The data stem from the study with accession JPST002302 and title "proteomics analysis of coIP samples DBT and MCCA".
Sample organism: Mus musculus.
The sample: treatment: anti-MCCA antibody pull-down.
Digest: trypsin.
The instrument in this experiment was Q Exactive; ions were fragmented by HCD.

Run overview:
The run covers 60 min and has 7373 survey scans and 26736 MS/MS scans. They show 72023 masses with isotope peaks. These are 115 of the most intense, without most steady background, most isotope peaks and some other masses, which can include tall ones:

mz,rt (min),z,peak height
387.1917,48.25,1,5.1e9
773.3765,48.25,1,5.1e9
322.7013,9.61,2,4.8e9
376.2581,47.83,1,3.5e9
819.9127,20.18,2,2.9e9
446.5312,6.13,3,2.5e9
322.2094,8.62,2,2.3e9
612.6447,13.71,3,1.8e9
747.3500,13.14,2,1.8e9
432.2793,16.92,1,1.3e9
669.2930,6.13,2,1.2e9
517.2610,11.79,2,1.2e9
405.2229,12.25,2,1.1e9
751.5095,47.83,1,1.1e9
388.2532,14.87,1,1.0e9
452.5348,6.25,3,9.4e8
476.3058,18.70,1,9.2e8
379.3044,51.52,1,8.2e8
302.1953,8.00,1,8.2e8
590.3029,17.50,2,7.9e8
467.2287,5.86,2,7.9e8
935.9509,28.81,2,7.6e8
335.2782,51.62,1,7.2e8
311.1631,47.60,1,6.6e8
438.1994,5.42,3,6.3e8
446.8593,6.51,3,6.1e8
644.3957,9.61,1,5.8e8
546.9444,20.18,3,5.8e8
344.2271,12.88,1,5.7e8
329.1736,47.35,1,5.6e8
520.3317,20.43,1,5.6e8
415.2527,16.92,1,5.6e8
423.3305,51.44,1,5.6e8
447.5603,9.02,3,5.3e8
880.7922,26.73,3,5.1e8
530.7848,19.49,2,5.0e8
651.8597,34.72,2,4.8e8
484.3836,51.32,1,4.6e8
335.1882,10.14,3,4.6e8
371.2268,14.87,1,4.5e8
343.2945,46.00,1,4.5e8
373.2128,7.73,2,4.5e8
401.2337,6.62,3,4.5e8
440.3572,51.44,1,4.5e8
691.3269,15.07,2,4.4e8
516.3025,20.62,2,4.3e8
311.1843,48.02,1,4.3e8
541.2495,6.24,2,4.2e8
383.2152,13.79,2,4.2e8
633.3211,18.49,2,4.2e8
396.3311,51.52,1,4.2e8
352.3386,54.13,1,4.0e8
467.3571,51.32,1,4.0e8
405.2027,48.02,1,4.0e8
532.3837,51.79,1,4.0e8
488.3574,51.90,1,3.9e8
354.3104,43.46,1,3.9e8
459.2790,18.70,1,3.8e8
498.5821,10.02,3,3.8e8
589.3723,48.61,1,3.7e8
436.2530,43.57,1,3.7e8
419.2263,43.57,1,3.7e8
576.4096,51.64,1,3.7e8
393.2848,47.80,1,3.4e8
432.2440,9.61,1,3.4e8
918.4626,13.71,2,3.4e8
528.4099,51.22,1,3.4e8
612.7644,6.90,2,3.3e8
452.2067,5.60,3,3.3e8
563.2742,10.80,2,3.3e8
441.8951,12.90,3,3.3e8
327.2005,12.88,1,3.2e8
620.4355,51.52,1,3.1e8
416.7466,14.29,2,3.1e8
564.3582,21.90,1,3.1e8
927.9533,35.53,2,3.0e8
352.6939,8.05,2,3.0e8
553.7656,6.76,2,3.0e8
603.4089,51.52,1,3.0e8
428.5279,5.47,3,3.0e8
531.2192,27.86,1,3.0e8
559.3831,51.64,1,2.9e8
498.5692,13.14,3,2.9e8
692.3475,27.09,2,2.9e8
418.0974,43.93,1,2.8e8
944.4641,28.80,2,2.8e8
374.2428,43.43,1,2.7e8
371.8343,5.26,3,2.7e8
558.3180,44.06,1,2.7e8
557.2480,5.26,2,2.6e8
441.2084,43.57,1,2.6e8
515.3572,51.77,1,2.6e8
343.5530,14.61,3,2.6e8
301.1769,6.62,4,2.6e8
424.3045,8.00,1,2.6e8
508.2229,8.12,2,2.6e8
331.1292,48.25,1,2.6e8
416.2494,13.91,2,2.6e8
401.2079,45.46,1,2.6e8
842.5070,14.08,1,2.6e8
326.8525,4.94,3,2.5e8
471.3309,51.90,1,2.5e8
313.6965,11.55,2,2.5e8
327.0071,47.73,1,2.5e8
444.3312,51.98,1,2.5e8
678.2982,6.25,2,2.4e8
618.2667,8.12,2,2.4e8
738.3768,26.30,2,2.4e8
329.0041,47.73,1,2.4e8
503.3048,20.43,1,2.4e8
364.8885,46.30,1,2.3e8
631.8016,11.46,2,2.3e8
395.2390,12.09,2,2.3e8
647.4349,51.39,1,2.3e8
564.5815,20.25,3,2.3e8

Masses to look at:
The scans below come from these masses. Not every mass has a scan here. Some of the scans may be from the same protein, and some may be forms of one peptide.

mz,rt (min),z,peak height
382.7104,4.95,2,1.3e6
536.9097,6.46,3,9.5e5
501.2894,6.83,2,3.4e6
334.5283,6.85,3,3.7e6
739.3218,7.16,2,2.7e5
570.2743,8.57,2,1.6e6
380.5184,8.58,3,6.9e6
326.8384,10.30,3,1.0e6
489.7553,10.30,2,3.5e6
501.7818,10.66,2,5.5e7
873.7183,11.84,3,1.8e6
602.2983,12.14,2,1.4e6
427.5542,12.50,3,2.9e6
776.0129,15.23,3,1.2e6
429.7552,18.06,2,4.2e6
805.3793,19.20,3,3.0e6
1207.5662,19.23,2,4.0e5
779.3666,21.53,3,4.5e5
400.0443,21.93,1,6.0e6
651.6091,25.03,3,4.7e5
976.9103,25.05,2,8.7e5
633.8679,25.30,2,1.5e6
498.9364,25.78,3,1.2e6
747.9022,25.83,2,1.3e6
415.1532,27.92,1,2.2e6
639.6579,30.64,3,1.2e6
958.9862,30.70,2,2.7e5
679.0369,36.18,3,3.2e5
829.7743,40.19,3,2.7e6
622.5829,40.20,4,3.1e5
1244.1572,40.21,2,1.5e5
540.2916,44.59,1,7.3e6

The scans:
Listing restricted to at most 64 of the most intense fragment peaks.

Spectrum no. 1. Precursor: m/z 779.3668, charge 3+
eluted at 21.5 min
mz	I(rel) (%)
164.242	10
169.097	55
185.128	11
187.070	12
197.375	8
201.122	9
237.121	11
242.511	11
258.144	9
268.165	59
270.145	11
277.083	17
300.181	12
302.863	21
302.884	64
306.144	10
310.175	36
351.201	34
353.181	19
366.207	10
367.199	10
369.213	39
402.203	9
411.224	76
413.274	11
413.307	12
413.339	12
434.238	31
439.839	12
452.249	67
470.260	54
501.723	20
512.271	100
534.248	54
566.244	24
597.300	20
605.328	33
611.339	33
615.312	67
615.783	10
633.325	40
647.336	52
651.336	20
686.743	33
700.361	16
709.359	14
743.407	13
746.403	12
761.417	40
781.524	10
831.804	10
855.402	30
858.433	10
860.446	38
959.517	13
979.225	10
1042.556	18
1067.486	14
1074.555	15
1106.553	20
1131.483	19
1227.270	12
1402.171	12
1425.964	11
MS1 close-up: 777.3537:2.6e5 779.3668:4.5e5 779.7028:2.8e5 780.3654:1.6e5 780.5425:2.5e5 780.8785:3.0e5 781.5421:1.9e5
Interpreted peaks: y6 534.248, y7 647.336, y8 746.403, y9 860.446, y10 959.517, y11 1106.553, b2 185.128, b9++ 501.723, b10 1131.483, b10++ 566.244, b11++ 615.783, y4-H2O 402.203, y11-CH4SO 1042.556, y20-H2O++ 1067.486
Call: ALGMHETVM(+31.99)EVM(+15.99)VNVLGGGESK (0.30) or ALGM(+31.99)HETVMEVM(+15.99)VNVLGGGESK (0.10)

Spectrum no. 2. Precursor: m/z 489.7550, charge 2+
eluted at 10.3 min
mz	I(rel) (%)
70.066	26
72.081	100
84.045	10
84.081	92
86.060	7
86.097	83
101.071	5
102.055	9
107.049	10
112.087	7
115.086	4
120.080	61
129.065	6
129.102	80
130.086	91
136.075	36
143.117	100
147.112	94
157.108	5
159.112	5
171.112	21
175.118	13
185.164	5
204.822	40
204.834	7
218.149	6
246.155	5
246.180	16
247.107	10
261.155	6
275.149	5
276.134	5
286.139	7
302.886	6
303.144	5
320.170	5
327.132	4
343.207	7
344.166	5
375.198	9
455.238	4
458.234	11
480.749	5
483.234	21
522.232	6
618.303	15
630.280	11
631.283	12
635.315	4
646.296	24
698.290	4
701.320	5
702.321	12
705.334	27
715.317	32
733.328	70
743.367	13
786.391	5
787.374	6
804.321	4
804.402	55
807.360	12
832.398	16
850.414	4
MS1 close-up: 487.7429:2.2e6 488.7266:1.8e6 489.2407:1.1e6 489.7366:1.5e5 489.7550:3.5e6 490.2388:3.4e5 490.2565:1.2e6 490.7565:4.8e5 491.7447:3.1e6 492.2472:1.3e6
Interpreted peaks: y1 147.112, y2 246.180, b2 320.170, b3 483.234, b4 646.296, b5 733.328, b6 832.398, y1-H2O 129.102, y1-NH3 130.086, b2-NH3 303.144, b5-H2O 715.317, a3 455.238, a4 618.303, a5 705.334, a6 804.402, prec-H2O++ 480.749, int. YY 327.132, imm(V) 72.081, imm(K-NH3) 84.081, imm(R-NH3) 112.087, imm(Y) 136.075
Call: RYYYSVK (0.99)

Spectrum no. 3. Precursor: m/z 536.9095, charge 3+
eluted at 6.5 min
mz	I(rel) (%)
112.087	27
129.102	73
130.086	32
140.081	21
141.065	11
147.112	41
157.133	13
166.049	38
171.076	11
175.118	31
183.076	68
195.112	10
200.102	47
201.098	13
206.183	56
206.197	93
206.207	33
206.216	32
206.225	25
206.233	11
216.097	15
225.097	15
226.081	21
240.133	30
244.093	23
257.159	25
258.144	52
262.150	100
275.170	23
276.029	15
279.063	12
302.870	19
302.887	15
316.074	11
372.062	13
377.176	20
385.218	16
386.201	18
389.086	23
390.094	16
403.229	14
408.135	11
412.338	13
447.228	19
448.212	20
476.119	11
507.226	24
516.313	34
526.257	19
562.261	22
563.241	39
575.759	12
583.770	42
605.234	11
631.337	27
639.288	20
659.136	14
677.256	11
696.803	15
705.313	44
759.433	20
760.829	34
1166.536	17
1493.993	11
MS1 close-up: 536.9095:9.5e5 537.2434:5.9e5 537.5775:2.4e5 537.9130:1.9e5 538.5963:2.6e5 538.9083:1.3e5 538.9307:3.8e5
Interpreted peaks: y1 147.112, y2 275.170, y3 403.229, y4 516.313, y5 631.337, y6 759.433, y8++ 526.257, y9 1166.536, y9++ 583.770, y11++ 705.313, b2 200.102, y1-H2O 129.102, y1-NH3 130.086, y2-H2O 257.159, y2-NH3 258.144, y3-H2O 385.218, y3-NH3 386.201, y10-H2O++ 639.288, y11-NH3++ 696.803, y12-NH3++ 760.829, b2-NH3 183.076
Call: AQNEDM(+31.99)EKDLQQK (0.85)

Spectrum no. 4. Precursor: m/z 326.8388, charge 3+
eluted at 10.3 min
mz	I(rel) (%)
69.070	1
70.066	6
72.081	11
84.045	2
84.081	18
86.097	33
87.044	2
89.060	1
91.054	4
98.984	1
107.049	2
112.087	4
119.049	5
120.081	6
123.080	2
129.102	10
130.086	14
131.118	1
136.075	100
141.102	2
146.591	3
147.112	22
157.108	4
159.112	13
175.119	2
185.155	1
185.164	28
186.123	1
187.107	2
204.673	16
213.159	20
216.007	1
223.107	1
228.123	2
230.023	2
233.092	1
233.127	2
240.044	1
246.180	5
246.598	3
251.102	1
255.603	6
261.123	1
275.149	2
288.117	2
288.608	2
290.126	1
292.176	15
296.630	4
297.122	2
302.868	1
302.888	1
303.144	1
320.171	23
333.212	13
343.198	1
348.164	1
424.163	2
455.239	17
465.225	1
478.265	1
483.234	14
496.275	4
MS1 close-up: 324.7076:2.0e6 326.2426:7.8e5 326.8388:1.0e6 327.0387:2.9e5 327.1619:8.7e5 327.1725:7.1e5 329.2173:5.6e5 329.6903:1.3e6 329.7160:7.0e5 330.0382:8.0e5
The same neutral mass as scan 2, at another charge and at about the same time. Recurring here: scan 2's b2, b3, y1 and y2.
Interpreted peaks: y1 147.112, y2 246.180, y3 333.212, y4 496.275, b2 320.171, b3 483.234, y1-H2O 129.102, y1-NH3 130.086, y4-H2O 478.265, b2-NH3 303.144, b3-H2O 465.225, a2 292.176, a3 455.239, int. SV-CO 159.112, int. SV 187.107, int. YS-CO 223.107, int. YS-H2O 233.092, int. YS 251.102, imm(V) 72.081, imm(K-NH3) 84.081, imm(R-NH3) 112.087, imm(Y) 136.075
Call: RYYYSVK (0.99)

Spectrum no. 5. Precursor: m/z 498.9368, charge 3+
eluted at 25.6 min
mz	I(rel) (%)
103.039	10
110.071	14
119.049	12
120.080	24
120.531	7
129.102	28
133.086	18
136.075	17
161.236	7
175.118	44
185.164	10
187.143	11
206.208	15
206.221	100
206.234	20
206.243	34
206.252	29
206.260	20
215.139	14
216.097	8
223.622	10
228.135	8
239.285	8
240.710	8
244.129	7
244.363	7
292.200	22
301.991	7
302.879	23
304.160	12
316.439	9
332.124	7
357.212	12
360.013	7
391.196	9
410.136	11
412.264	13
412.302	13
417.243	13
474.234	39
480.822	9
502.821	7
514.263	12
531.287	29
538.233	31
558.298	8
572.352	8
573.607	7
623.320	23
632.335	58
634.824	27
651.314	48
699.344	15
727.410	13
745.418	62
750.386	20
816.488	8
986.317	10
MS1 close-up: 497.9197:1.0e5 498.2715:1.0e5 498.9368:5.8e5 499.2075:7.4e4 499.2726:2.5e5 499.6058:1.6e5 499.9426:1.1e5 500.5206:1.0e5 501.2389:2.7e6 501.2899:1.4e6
Interpreted peaks: y1 175.118, y2 304.160, y3 417.243, y4 531.287, y5 632.335, y6 745.418, b2 244.129, b3 391.196, b4 538.233, b5 651.314, b6 750.386, y4-NH3 514.263, y6-H2O 727.410, b4-CH4SO 474.234, a5 623.320, int. DFM(+15.99) 410.136, imm(F) 120.080
Call: KDFM(+15.99)IVLTNLER (0.99)

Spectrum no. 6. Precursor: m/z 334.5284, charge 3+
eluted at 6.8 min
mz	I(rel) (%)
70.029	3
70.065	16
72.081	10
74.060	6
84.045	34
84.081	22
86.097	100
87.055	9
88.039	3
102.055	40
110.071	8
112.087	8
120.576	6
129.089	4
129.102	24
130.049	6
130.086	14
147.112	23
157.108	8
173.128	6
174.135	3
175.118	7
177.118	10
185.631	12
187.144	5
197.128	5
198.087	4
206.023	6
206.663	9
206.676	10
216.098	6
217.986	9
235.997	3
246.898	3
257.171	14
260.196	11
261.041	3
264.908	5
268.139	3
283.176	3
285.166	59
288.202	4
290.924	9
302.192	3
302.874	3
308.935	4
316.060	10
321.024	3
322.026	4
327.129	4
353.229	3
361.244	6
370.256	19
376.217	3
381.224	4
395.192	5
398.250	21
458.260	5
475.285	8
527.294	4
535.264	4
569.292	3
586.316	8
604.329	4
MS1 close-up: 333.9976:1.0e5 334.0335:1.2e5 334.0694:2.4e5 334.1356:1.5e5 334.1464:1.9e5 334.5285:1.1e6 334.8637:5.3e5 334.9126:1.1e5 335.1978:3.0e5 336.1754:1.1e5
Interpreted peaks: y1 147.112, y1++ 74.060, y2 260.196, y3 361.244, y4 475.285, y5 604.329, b2 285.166, b3 398.250, b4 527.294, y1-H2O 129.102, y1-NH3 130.086, y4-NH3 458.260, y5-H2O 586.316, b2-NH3 268.139, b3-NH3 381.224, a2 257.171, a3 370.256, int. NT-H2O 198.087, int. NT 216.098, imm(E-H2O) 84.045, imm(K-NH3) 84.081, imm(L/I) 86.097, imm(N) 87.055, imm(E) 102.055, imm(R-NH3) 112.087
Call: RQIENTLK (0.99)

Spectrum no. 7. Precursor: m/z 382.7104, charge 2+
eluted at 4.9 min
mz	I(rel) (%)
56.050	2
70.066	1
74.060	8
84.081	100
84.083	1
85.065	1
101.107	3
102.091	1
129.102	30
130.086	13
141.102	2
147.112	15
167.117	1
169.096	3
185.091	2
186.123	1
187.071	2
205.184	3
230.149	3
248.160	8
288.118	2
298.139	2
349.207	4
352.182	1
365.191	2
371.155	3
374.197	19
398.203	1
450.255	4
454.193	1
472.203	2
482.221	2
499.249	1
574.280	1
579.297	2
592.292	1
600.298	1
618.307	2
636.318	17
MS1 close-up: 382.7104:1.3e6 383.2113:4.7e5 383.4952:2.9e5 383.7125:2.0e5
Interpreted peaks: y1 147.112, y6 636.318, b2 230.149, b6 618.307, y1-H2O 129.102, y1-NH3 130.086, b6-H2O 600.298, a1 101.107, prec-NH3++ 374.197, int. EAS 288.118, imm(T) 74.060, imm(K-NH3) 84.081
Call: KTTEASK (0.15) or QVTSTTK (0.15)

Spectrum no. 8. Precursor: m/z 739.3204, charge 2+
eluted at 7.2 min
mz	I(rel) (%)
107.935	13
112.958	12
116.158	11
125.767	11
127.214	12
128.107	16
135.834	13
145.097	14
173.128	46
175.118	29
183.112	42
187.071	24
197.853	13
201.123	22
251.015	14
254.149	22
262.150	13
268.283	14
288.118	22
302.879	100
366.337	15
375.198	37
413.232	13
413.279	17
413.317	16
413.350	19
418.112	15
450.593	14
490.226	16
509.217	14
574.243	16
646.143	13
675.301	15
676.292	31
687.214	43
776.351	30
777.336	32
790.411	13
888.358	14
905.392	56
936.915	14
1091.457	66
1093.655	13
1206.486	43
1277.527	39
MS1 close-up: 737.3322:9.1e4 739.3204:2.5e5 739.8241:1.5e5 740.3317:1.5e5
Interpreted peaks: y1 175.118, y3 375.198, y4 490.226, y6 676.292, y7 777.336, y8 905.392, y10 1091.457, y11 1206.486, y12 1277.527, b2 201.123, b2-H2O 183.112, b3-H2O 254.149, a2 173.128, int. AD 187.071, int. TAD 288.118
Call: VTADGEQTGQ(+0.98)DAER (0.75) or VTADGEQ(+0.98)TGQDAER (0.20)

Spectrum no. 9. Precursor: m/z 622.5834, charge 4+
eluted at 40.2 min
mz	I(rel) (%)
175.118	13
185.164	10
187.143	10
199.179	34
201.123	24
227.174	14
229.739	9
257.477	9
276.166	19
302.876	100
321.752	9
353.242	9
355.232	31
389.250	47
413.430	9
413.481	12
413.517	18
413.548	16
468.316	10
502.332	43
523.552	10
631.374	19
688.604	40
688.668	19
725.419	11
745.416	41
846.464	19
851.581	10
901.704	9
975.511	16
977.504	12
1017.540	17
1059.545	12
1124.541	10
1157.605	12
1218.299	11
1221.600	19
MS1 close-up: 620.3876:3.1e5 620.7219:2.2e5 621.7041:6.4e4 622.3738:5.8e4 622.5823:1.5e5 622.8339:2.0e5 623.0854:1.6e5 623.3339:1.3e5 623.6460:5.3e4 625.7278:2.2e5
Interpreted peaks: y1 175.118, y2 276.166, y3 389.250, y4 502.332, y5 631.374, y6 745.416, y7 846.464, y8 975.511, y10 1221.600, b2 227.174, b3 355.232, b4 468.316, b7 725.419, y10-CH4SO 1157.605, a2 199.179
Call: LIQLAEGNVNTLVM(+15.99)ETNELLTR (0.99)

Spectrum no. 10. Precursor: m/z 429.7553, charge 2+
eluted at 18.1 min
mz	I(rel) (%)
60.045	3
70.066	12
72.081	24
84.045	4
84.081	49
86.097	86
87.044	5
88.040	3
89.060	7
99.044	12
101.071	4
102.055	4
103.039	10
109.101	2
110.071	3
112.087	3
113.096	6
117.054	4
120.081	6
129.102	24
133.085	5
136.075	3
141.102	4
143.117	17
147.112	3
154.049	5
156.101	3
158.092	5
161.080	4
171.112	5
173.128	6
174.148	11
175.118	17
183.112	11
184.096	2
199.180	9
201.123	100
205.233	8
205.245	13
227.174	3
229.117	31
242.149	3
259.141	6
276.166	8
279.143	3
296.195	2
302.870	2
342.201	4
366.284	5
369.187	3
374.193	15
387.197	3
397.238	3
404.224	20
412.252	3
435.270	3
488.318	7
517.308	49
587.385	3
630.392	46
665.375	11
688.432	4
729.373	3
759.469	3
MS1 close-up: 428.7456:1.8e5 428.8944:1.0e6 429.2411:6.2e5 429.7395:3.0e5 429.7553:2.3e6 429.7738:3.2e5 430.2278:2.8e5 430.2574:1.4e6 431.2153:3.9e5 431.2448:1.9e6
Interpreted peaks: y1 175.118, y2 276.166, y3 404.224, y4 517.308, y5 630.392, b2 229.117, b3 342.201, y1-NH3 158.092, y2-NH3 259.141, y3-NH3 387.197, a1 88.040, a2 201.123, int. LL-CO 199.180, int. LL 227.174, int. LQ 242.149, imm(Q-NH3) 84.045, imm(L/I) 86.097, imm(Q) 101.071, imm(R-NH3) 112.087
Call: DLLLQTR (0.95)

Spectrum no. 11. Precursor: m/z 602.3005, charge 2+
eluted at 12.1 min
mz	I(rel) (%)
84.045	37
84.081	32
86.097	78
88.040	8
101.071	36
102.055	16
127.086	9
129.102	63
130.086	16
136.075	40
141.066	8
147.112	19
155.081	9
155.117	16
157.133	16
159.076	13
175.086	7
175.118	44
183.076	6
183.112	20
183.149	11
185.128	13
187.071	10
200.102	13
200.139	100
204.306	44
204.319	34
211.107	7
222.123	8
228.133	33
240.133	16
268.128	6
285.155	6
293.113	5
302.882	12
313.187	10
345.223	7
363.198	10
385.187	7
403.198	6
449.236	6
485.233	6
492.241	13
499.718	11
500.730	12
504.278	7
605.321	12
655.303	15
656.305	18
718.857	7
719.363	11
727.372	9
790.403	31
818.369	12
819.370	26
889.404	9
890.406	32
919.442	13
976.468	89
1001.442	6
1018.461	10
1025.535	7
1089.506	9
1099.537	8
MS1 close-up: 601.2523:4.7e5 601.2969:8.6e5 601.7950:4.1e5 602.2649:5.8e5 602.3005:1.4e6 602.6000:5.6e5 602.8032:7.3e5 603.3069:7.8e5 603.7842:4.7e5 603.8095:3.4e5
Interpreted peaks: y1 175.118, y4 504.278, y5 605.321, y6 719.363, y7 790.403, y8 919.442, y9 976.468, b2 228.133, b3 285.155, b5 485.233, b2-NH3 211.107, b3-NH3 268.128, a2 200.139, imm(E-H2O) 84.045, imm(L/I) 86.097, imm(D) 88.040, imm(E) 102.055
Call: NLGEANTTLDR (0.99)

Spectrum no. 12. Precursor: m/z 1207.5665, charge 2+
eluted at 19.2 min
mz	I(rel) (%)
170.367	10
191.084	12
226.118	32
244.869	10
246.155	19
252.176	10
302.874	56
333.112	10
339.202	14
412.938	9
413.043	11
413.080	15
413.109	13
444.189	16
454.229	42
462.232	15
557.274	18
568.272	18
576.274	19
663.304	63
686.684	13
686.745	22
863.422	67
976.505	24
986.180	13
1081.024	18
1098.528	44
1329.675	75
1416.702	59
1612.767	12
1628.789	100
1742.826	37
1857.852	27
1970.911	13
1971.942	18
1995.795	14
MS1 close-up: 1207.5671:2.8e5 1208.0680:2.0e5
Interpreted peaks: y2 246.155, y4 462.232, y5 576.274, y6 663.304, y8 863.422, y9 976.505, y12 1329.675, y13 1416.702, y15 1628.789, y16 1742.826, y17 1857.852, y20++ 1098.528, b4 444.189, b5 557.274, a2 191.084, int. PQ 226.118, int. PQL 339.202, int. PQLD 454.229, int. PQLDN 568.272
Call: M(+15.99)APQLDNPDSPQQISISNSEAR (0.99)

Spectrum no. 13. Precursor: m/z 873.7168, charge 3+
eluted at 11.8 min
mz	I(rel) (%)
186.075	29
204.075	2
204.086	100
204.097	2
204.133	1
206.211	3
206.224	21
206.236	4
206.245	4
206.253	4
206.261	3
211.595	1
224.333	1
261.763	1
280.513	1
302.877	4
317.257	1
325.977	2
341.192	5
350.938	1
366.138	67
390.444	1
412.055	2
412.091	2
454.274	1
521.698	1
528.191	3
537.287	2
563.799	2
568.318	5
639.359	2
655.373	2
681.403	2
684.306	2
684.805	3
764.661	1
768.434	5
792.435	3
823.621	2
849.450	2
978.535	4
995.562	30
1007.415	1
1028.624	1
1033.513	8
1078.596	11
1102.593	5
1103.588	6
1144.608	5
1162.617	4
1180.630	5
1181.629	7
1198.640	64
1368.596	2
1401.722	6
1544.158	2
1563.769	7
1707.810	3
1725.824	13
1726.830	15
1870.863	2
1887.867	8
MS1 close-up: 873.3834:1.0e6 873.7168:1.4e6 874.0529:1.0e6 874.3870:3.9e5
Interpreted peaks: y2 204.133, y3 341.192, y4 454.274, y5 568.318, y6 681.403, y7 768.434, b6 655.373, b7 792.435, b8 849.450, HexNAc-H2O oxonium 186.075, HexNAc oxonium 204.086, HexHexNAc oxonium 366.138, Hex2HexNAc oxonium 528.191, Y0 995.562, Y1 1198.640, Y2 1401.722, Y3 1563.769, Y4 1725.824, Y5 1887.867, Y4 iso1 1726.830
Call: N(+1622.58)LSLNIHGK selected as M+1 (0.90)

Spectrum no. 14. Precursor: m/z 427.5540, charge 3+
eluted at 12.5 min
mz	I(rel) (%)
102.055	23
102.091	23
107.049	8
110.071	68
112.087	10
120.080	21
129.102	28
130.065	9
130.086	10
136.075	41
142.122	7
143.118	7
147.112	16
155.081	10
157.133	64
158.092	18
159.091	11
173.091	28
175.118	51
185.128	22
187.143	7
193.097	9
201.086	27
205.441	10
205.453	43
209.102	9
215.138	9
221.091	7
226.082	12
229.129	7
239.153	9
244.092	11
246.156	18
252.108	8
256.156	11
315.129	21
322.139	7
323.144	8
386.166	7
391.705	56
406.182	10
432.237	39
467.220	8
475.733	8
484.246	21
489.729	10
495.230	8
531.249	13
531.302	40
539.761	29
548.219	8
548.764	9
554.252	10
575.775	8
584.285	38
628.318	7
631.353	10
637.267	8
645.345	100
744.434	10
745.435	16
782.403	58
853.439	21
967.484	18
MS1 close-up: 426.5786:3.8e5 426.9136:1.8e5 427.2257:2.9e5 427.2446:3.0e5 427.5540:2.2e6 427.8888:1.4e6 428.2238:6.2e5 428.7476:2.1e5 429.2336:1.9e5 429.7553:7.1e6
Interpreted peaks: y1 175.118, y2 246.156, y3 432.237, y4 531.302, y5 645.345, y6 782.403, y6++ 391.705, y7 853.439, y8 967.484, y8++ 484.246, y9++ 548.764, y10++ 584.285, b2 185.128, y1-NH3 158.092, y2-NH3 229.129, y5-NH3 628.318, y8-NH3++ 475.733, y9-H2O++ 539.761, y10-NH3++ 575.775, a2 157.133, int. AE-CO 173.091, int. AE 201.086, int. AH 209.102, int. EN-H2O 226.082, int. EN 244.092, int. HN 252.108, int. AEN 315.129, int. NAH 323.144, int. AENA 386.166, imm(E) 102.055, imm(H) 110.071, imm(R-NH3) 112.087, imm(W) 159.091
Call: LAENAHNVWAR (0.99)

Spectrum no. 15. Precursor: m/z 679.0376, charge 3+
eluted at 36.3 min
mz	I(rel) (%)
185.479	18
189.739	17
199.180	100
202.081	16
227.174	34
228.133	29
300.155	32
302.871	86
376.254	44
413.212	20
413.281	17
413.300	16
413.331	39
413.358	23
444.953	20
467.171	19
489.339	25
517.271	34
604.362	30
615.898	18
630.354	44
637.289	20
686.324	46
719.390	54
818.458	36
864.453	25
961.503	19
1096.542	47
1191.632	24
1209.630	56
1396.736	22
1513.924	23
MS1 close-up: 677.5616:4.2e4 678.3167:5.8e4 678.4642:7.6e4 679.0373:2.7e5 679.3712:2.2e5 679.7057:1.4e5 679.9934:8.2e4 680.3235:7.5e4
Interpreted peaks: y3 376.254, y4 489.339, y5 604.362, y6 719.390, y7 818.458, y9 1096.542, y10 1209.630, y17++ 961.503, b2 227.174, a2 199.180, int. NS 202.081, int. IN 228.133, int. LGE 300.155
Call: LLGEINSVIDYVDDIKTK (0.99)

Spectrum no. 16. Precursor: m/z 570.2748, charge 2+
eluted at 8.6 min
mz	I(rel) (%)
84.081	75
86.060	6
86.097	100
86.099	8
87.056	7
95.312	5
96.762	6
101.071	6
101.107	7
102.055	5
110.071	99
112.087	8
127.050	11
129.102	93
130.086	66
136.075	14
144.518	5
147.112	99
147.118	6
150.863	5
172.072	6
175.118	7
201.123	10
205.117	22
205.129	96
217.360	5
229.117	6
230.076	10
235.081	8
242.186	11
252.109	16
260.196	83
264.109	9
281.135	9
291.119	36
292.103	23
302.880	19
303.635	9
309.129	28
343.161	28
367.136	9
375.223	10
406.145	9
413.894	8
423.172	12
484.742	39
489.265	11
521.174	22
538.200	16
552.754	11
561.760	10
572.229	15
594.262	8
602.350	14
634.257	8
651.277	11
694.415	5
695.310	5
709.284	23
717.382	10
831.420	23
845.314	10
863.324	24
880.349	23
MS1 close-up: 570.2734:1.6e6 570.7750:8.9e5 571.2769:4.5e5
Interpreted peaks: y1 147.112, y2 260.196, y3 375.223, y4 489.265, y5 602.350, y6 717.382, y7 831.420, y8++ 484.742, b2 172.072, b3 309.129, b4 423.172, b5 538.200, b6 651.277, b8 880.349, y1-H2O 129.102, y1-NH3 130.086, y2-H2O 242.186, b3-H2O 291.119, b3-NH3 292.103, b4-NH3 406.145, b5-NH3 521.174, b6-NH3 634.257, b8-NH3 863.324, a3 281.135, prec-NH3++ 561.760, int. DL-CO 201.123, int. DL 229.117, int. ND 230.076, int. NH 252.109, int. NDL 343.161, int. HND 367.136, imm(K-NH3) 84.081, imm(L/I) 86.097, imm(N) 87.056, imm(K) 101.107, imm(H) 110.071
Call: GNHNDLNDLK (0.99)

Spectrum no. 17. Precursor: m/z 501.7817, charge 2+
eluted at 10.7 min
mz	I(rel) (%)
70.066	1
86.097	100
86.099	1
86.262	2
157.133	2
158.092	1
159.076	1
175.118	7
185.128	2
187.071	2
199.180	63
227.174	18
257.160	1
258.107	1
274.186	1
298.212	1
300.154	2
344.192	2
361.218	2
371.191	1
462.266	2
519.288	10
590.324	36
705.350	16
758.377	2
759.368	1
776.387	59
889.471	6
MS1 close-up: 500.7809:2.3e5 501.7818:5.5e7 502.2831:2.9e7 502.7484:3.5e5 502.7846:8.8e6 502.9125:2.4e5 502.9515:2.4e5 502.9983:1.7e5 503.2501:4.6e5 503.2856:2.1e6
Interpreted peaks: y1 175.118, y2 274.186, y3 361.218, y4 462.266, y5 519.288, y6 590.324, y7 705.350, y8 776.387, y9 889.471, b2 227.174, b3 298.212, y1-NH3 158.092, y2-NH3 257.160, y3-NH3 344.192, y8-H2O 758.377, y8-NH3 759.368, a2 199.180, int. IA-CO 157.133, int. GT 159.076, int. IA 185.128, int. AD 187.071, int. ADA 258.107, int. IAD 300.154, int. IADA 371.191, imm(L/I) 86.097
Call: IIADAGTSVR (0.99)

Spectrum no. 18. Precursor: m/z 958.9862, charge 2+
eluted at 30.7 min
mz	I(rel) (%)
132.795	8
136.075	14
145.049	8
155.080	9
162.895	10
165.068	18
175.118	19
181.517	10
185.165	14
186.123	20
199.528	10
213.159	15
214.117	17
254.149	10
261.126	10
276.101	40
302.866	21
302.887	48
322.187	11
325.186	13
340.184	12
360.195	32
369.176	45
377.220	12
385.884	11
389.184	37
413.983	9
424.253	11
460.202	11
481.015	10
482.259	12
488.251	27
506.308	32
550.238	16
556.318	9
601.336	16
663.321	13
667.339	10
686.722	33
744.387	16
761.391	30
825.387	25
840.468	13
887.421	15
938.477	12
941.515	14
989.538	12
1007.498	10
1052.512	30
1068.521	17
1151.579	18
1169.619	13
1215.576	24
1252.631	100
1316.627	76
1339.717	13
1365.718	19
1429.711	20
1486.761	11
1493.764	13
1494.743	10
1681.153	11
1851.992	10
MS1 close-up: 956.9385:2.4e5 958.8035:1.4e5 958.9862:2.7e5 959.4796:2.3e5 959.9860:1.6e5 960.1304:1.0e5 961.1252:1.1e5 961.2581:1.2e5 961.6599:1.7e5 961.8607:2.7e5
Interpreted peaks: y1 175.118, y2 322.187, y4 506.308, y7 825.387, y8 938.477, y9 1052.512, y10 1215.576, y11 1316.627, y12 1429.711, b2 213.159, b3 360.195, b4 488.251, b5 601.336, y7-CH4SO 761.391, y10-CH4SO 1151.579, y11-CH4SO 1252.631, y12-CH4SO 1365.718, y13-CH4SO 1493.764, b4-CH4SO 424.253, a2 185.165, int. LM(+15.99)Q 389.184, imm(Y) 136.075
Call: VLM(+15.99)QITYNLGM(+15.99)DAIFR (0.99)

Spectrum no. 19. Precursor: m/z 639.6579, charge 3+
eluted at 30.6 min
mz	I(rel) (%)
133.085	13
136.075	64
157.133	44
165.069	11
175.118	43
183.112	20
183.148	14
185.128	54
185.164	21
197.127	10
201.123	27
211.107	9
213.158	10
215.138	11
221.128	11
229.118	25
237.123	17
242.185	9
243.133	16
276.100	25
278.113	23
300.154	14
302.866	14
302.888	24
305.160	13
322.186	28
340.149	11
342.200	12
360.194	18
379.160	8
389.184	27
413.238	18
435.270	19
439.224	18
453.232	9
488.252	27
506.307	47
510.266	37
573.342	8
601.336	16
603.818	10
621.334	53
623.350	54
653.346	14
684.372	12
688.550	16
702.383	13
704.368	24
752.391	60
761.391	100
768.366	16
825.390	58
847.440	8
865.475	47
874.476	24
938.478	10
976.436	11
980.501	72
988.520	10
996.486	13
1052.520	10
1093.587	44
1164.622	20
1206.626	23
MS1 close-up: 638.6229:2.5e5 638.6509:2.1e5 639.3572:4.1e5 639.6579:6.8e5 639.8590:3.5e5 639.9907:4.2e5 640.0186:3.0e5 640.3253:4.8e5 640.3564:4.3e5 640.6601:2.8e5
Same neutral mass as scan 18, in a different charge state and at about the same time. The peaks in common include scan 18's b4, b5, y1, y2, y4, y7, y8 and y9.
Interpreted peaks: y1 175.118, y2 322.186, y3 435.270, y4 506.307, y5 621.334, y6 768.366, y7 825.390, y8 938.478, y9 1052.520, b2 213.158, b3 360.194, b4 488.252, b5 601.336, b6 702.383, y2-NH3 305.160, y6-CH4SO 704.368, y7-CH4SO 761.391, y8-CH4SO 874.476, y9-CH4SO 988.520, b6-H2O 684.372, b7-H2O 847.440, a2 185.164, a5 573.342, int. DAI 300.154, int. TYN 379.160, int. LM(+15.99)Q 389.184, imm(Y) 136.075
Call: VLM(+15.99)QITYNLGM(+15.99)DAIFR (0.99)

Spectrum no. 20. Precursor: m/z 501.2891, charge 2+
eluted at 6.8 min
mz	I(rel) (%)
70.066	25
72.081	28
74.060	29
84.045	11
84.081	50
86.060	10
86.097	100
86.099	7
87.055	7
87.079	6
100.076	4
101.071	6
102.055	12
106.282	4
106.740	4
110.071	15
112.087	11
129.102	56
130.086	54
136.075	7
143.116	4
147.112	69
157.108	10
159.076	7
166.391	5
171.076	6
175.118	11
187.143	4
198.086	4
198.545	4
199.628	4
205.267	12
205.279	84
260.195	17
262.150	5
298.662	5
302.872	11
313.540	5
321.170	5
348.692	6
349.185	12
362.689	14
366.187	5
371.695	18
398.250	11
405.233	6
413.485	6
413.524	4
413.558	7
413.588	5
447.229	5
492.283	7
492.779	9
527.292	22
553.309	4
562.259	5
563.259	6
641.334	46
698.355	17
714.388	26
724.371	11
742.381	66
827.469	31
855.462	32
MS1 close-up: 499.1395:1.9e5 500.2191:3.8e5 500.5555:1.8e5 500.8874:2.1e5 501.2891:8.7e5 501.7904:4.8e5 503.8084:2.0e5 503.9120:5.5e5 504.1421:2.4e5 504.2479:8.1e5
The same neutral mass as scan 6, at another charge and at about the same time. Shared peaks include scan 6's b3, b4, y1 and y2.
Interpreted peaks: y1 147.112, y2 260.195, b3 398.250, b4 527.292, b5 641.334, b5++ 321.170, b6 742.381, b6++ 371.695, b7 855.462, y1-H2O 129.102, y1-NH3 130.086, b6-H2O 724.371, b6-H2O++ 362.689, a6 714.388, a7 827.469, prec-H2O++ 492.283, prec-NH3++ 492.779, imm(T) 74.060, imm(E-H2O) 84.045, imm(K-NH3) 84.081, imm(L/I) 86.097, imm(N) 87.055, imm(Q) 101.071, imm(E) 102.055, imm(R-NH3) 112.087
Call: RQIENTLK (0.95)

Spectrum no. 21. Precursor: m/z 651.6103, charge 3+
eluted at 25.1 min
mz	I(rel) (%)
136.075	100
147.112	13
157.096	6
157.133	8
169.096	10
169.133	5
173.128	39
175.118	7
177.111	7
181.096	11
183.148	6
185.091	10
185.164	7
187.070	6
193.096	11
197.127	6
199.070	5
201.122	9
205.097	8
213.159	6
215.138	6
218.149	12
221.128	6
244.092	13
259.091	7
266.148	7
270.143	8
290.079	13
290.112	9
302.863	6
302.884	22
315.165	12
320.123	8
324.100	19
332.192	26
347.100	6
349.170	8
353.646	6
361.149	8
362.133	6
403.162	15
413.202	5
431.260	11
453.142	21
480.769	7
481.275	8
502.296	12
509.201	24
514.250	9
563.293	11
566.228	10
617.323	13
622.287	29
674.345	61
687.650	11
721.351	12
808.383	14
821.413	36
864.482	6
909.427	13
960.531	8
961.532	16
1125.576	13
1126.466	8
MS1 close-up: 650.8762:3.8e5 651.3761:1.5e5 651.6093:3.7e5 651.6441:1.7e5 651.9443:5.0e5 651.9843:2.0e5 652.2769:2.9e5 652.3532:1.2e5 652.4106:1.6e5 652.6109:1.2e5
Interpreted peaks: y1 147.112, y2 218.149, y3 332.192, y4 431.260, y5 502.296, y6 617.323, y7 674.345, y8 821.413, b2 324.100, b3 453.142, b4 566.228, y2-NH3 201.122, y3-NH3 315.165, int. AD 187.070, int. FG 205.097, int. ADG 244.092, int. C(+57.02)E 290.079, int. FGD 320.123, int. C(+57.02)AD 347.100, int. C(+57.02)EL 403.162, imm(Y) 136.075
Call: YC(+57.02)ELC(+57.02)ADGYFGDAVNAK (0.99)

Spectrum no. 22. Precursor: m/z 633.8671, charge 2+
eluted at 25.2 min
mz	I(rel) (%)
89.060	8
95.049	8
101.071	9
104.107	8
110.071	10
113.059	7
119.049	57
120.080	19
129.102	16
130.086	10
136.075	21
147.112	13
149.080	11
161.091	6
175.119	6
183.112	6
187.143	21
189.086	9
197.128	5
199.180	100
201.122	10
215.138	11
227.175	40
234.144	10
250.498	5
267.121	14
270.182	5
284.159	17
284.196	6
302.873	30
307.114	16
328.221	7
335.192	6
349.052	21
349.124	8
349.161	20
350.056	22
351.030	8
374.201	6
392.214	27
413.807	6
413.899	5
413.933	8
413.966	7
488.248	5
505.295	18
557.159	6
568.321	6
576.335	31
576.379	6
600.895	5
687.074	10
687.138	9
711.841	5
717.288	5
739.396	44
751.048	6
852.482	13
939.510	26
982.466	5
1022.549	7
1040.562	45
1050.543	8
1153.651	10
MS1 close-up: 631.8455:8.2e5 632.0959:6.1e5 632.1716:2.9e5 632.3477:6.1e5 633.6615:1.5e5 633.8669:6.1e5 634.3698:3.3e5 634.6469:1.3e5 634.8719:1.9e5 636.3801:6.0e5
Interpreted peaks: y1 147.112, y2 234.144, y3 335.192, y4 392.214, y5 505.295, y6 576.335, y7 739.396, y8 852.482, y9 939.510, y10 1040.562, y11 1153.651, b2 227.175, b3 328.221, y1-H2O 129.102, y1-NH3 130.086, y4-H2O 374.201, y10-H2O 1022.549, y11-H2O++ 568.321, a2 199.180, int. TS-CO 161.091, int. SL-H2O 183.112, int. LT-CO 187.143, int. TS 189.086, int. LT-H2O 197.128, int. SL 201.122, int. LT 215.138, imm(Y) 136.075
Call: ILTSLYALGTSK (0.99)

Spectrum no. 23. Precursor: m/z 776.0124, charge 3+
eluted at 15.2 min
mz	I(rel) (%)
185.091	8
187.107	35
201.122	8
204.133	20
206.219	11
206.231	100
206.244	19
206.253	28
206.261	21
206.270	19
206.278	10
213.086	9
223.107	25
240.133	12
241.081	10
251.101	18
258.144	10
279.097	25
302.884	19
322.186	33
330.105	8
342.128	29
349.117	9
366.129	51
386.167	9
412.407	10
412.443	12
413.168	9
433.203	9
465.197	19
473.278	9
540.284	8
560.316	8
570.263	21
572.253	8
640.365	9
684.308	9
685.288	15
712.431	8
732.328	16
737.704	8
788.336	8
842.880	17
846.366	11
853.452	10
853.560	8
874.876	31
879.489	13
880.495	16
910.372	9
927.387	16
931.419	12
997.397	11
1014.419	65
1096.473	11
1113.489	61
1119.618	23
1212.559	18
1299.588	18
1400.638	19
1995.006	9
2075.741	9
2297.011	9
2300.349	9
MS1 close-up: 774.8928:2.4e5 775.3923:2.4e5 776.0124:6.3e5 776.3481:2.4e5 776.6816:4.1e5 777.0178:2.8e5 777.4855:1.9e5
Interpreted peaks: y2 204.133, y4 433.203, y5 570.263, y6 685.288, y8 927.387, y9 1014.419, y10 1113.489, y11 1212.559, y12 1299.588, y13 1400.638, y16++ 846.366, y17++ 874.876, y18++ 931.419, b2 187.107, b4 465.197, y9-NH3 997.397, y17-CH4SO++ 842.880, int. LGS-H2O 240.133, int. LGS 258.144, int. GSGM(+15.99) 349.117, int. SYD 366.129
Call: VSYDLGSGM(+15.99)TSVVSNQN(+0.98)HNDGK (0.75) or VSYDLGSGM(+15.99)TSVVSNQ(+0.98)NHNDGK (0.20)

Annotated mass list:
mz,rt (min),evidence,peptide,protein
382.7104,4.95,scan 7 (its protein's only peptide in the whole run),KTTEASK (only a guess),"Uncharacterized protein (Q3UWX6), if the peptide is right (rests on one peptide)"
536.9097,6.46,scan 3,AQNEDM(+31.99)EKDLQQK,Lama2
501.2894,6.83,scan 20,RQIENTLK,Lama2
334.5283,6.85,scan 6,RQIENTLK,Lama2
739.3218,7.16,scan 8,VTADGEQTGQ(+0.98)DAER (site uncertain),Lama2
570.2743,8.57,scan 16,GNHNDLNDLK,Lama2
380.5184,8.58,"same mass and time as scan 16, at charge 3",GNHNDLNDLK,Lama2
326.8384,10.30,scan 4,RYYYSVK,Lama2
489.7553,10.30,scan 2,RYYYSVK,Lama2
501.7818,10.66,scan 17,IIADAGTSVR,Lama2
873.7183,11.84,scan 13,N(+1622.58)LSLNIHGK selected as M+1,Lama2
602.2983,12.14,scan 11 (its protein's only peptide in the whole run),NLGEANTTLDR,Prune2 (rests on one peptide)
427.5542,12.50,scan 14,LAENAHNVWAR,Ryr2
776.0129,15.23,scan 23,VSYDLGSGM(+15.99)TSVVSNQN(+0.98)HNDGK (site uncertain),Lama2
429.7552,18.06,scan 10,DLLLQTR,Ryr2
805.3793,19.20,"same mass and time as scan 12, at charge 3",M(+15.99)APQLDNPDSPQQISISNSEAR,Lama2
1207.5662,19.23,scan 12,M(+15.99)APQLDNPDSPQQISISNSEAR,Lama2
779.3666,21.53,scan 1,ALGMHETVM(+31.99)EVM(+15.99)VNVLGGGESK (only a guess),"Ryr2 (or a close relative), if the peptide is right"
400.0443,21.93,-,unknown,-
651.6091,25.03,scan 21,YC(+57.02)ELC(+57.02)ADGYFGDAVNAK,Lama2
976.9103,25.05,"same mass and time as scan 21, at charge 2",YC(+57.02)ELC(+57.02)ADGYFGDAVNAK,Lama2
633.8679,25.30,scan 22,ILTSLYALGTSK,Ryr2
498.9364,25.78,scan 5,KDFM(+15.99)IVLTNLER,Lama2
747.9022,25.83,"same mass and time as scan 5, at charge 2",KDFM(+15.99)IVLTNLER,Lama2
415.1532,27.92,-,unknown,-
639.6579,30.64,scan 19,VLM(+15.99)QITYNLGM(+15.99)DAIFR,Lama2
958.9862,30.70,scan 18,VLM(+15.99)QITYNLGM(+15.99)DAIFR,Lama2
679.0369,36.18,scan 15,LLGEINSVIDYVDDIKTK,Lama2
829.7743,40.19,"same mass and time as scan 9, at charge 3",LIQLAEGNVNTLVM(+15.99)ETNELLTR,Lama2
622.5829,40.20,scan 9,LIQLAEGNVNTLVM(+15.99)ETNELLTR,Lama2
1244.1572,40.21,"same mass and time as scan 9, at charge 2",LIQLAEGNVNTLVM(+15.99)ETNELLTR,Lama2
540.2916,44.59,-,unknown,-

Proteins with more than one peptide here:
- Scans 2, 3, 4, 5, 6, 8, 9, 12, 13, 15, 16, 17, 18, 19, 20, 21 and 23: 14 peptides of Laminin subunit alpha-2 (Lama2, Q60675). These scans cover residues 269-275, 359-367, 550-571, 668-695, 893-909, 1628-1649, 1653-1666, 1759-1771, 1822-1829, 1841-1858, 1986-1995, 2087-2096 and 2396-2417 of its 3118 residues.
- Scans 10, 14 and 22: 3 peptides of Ryanodine receptor 2 (Ryr2, E9Q401). These scans cover residues 641-647, 999-1009 and 3132-3143 of its 4966 residues. Scan 1 may belong here too.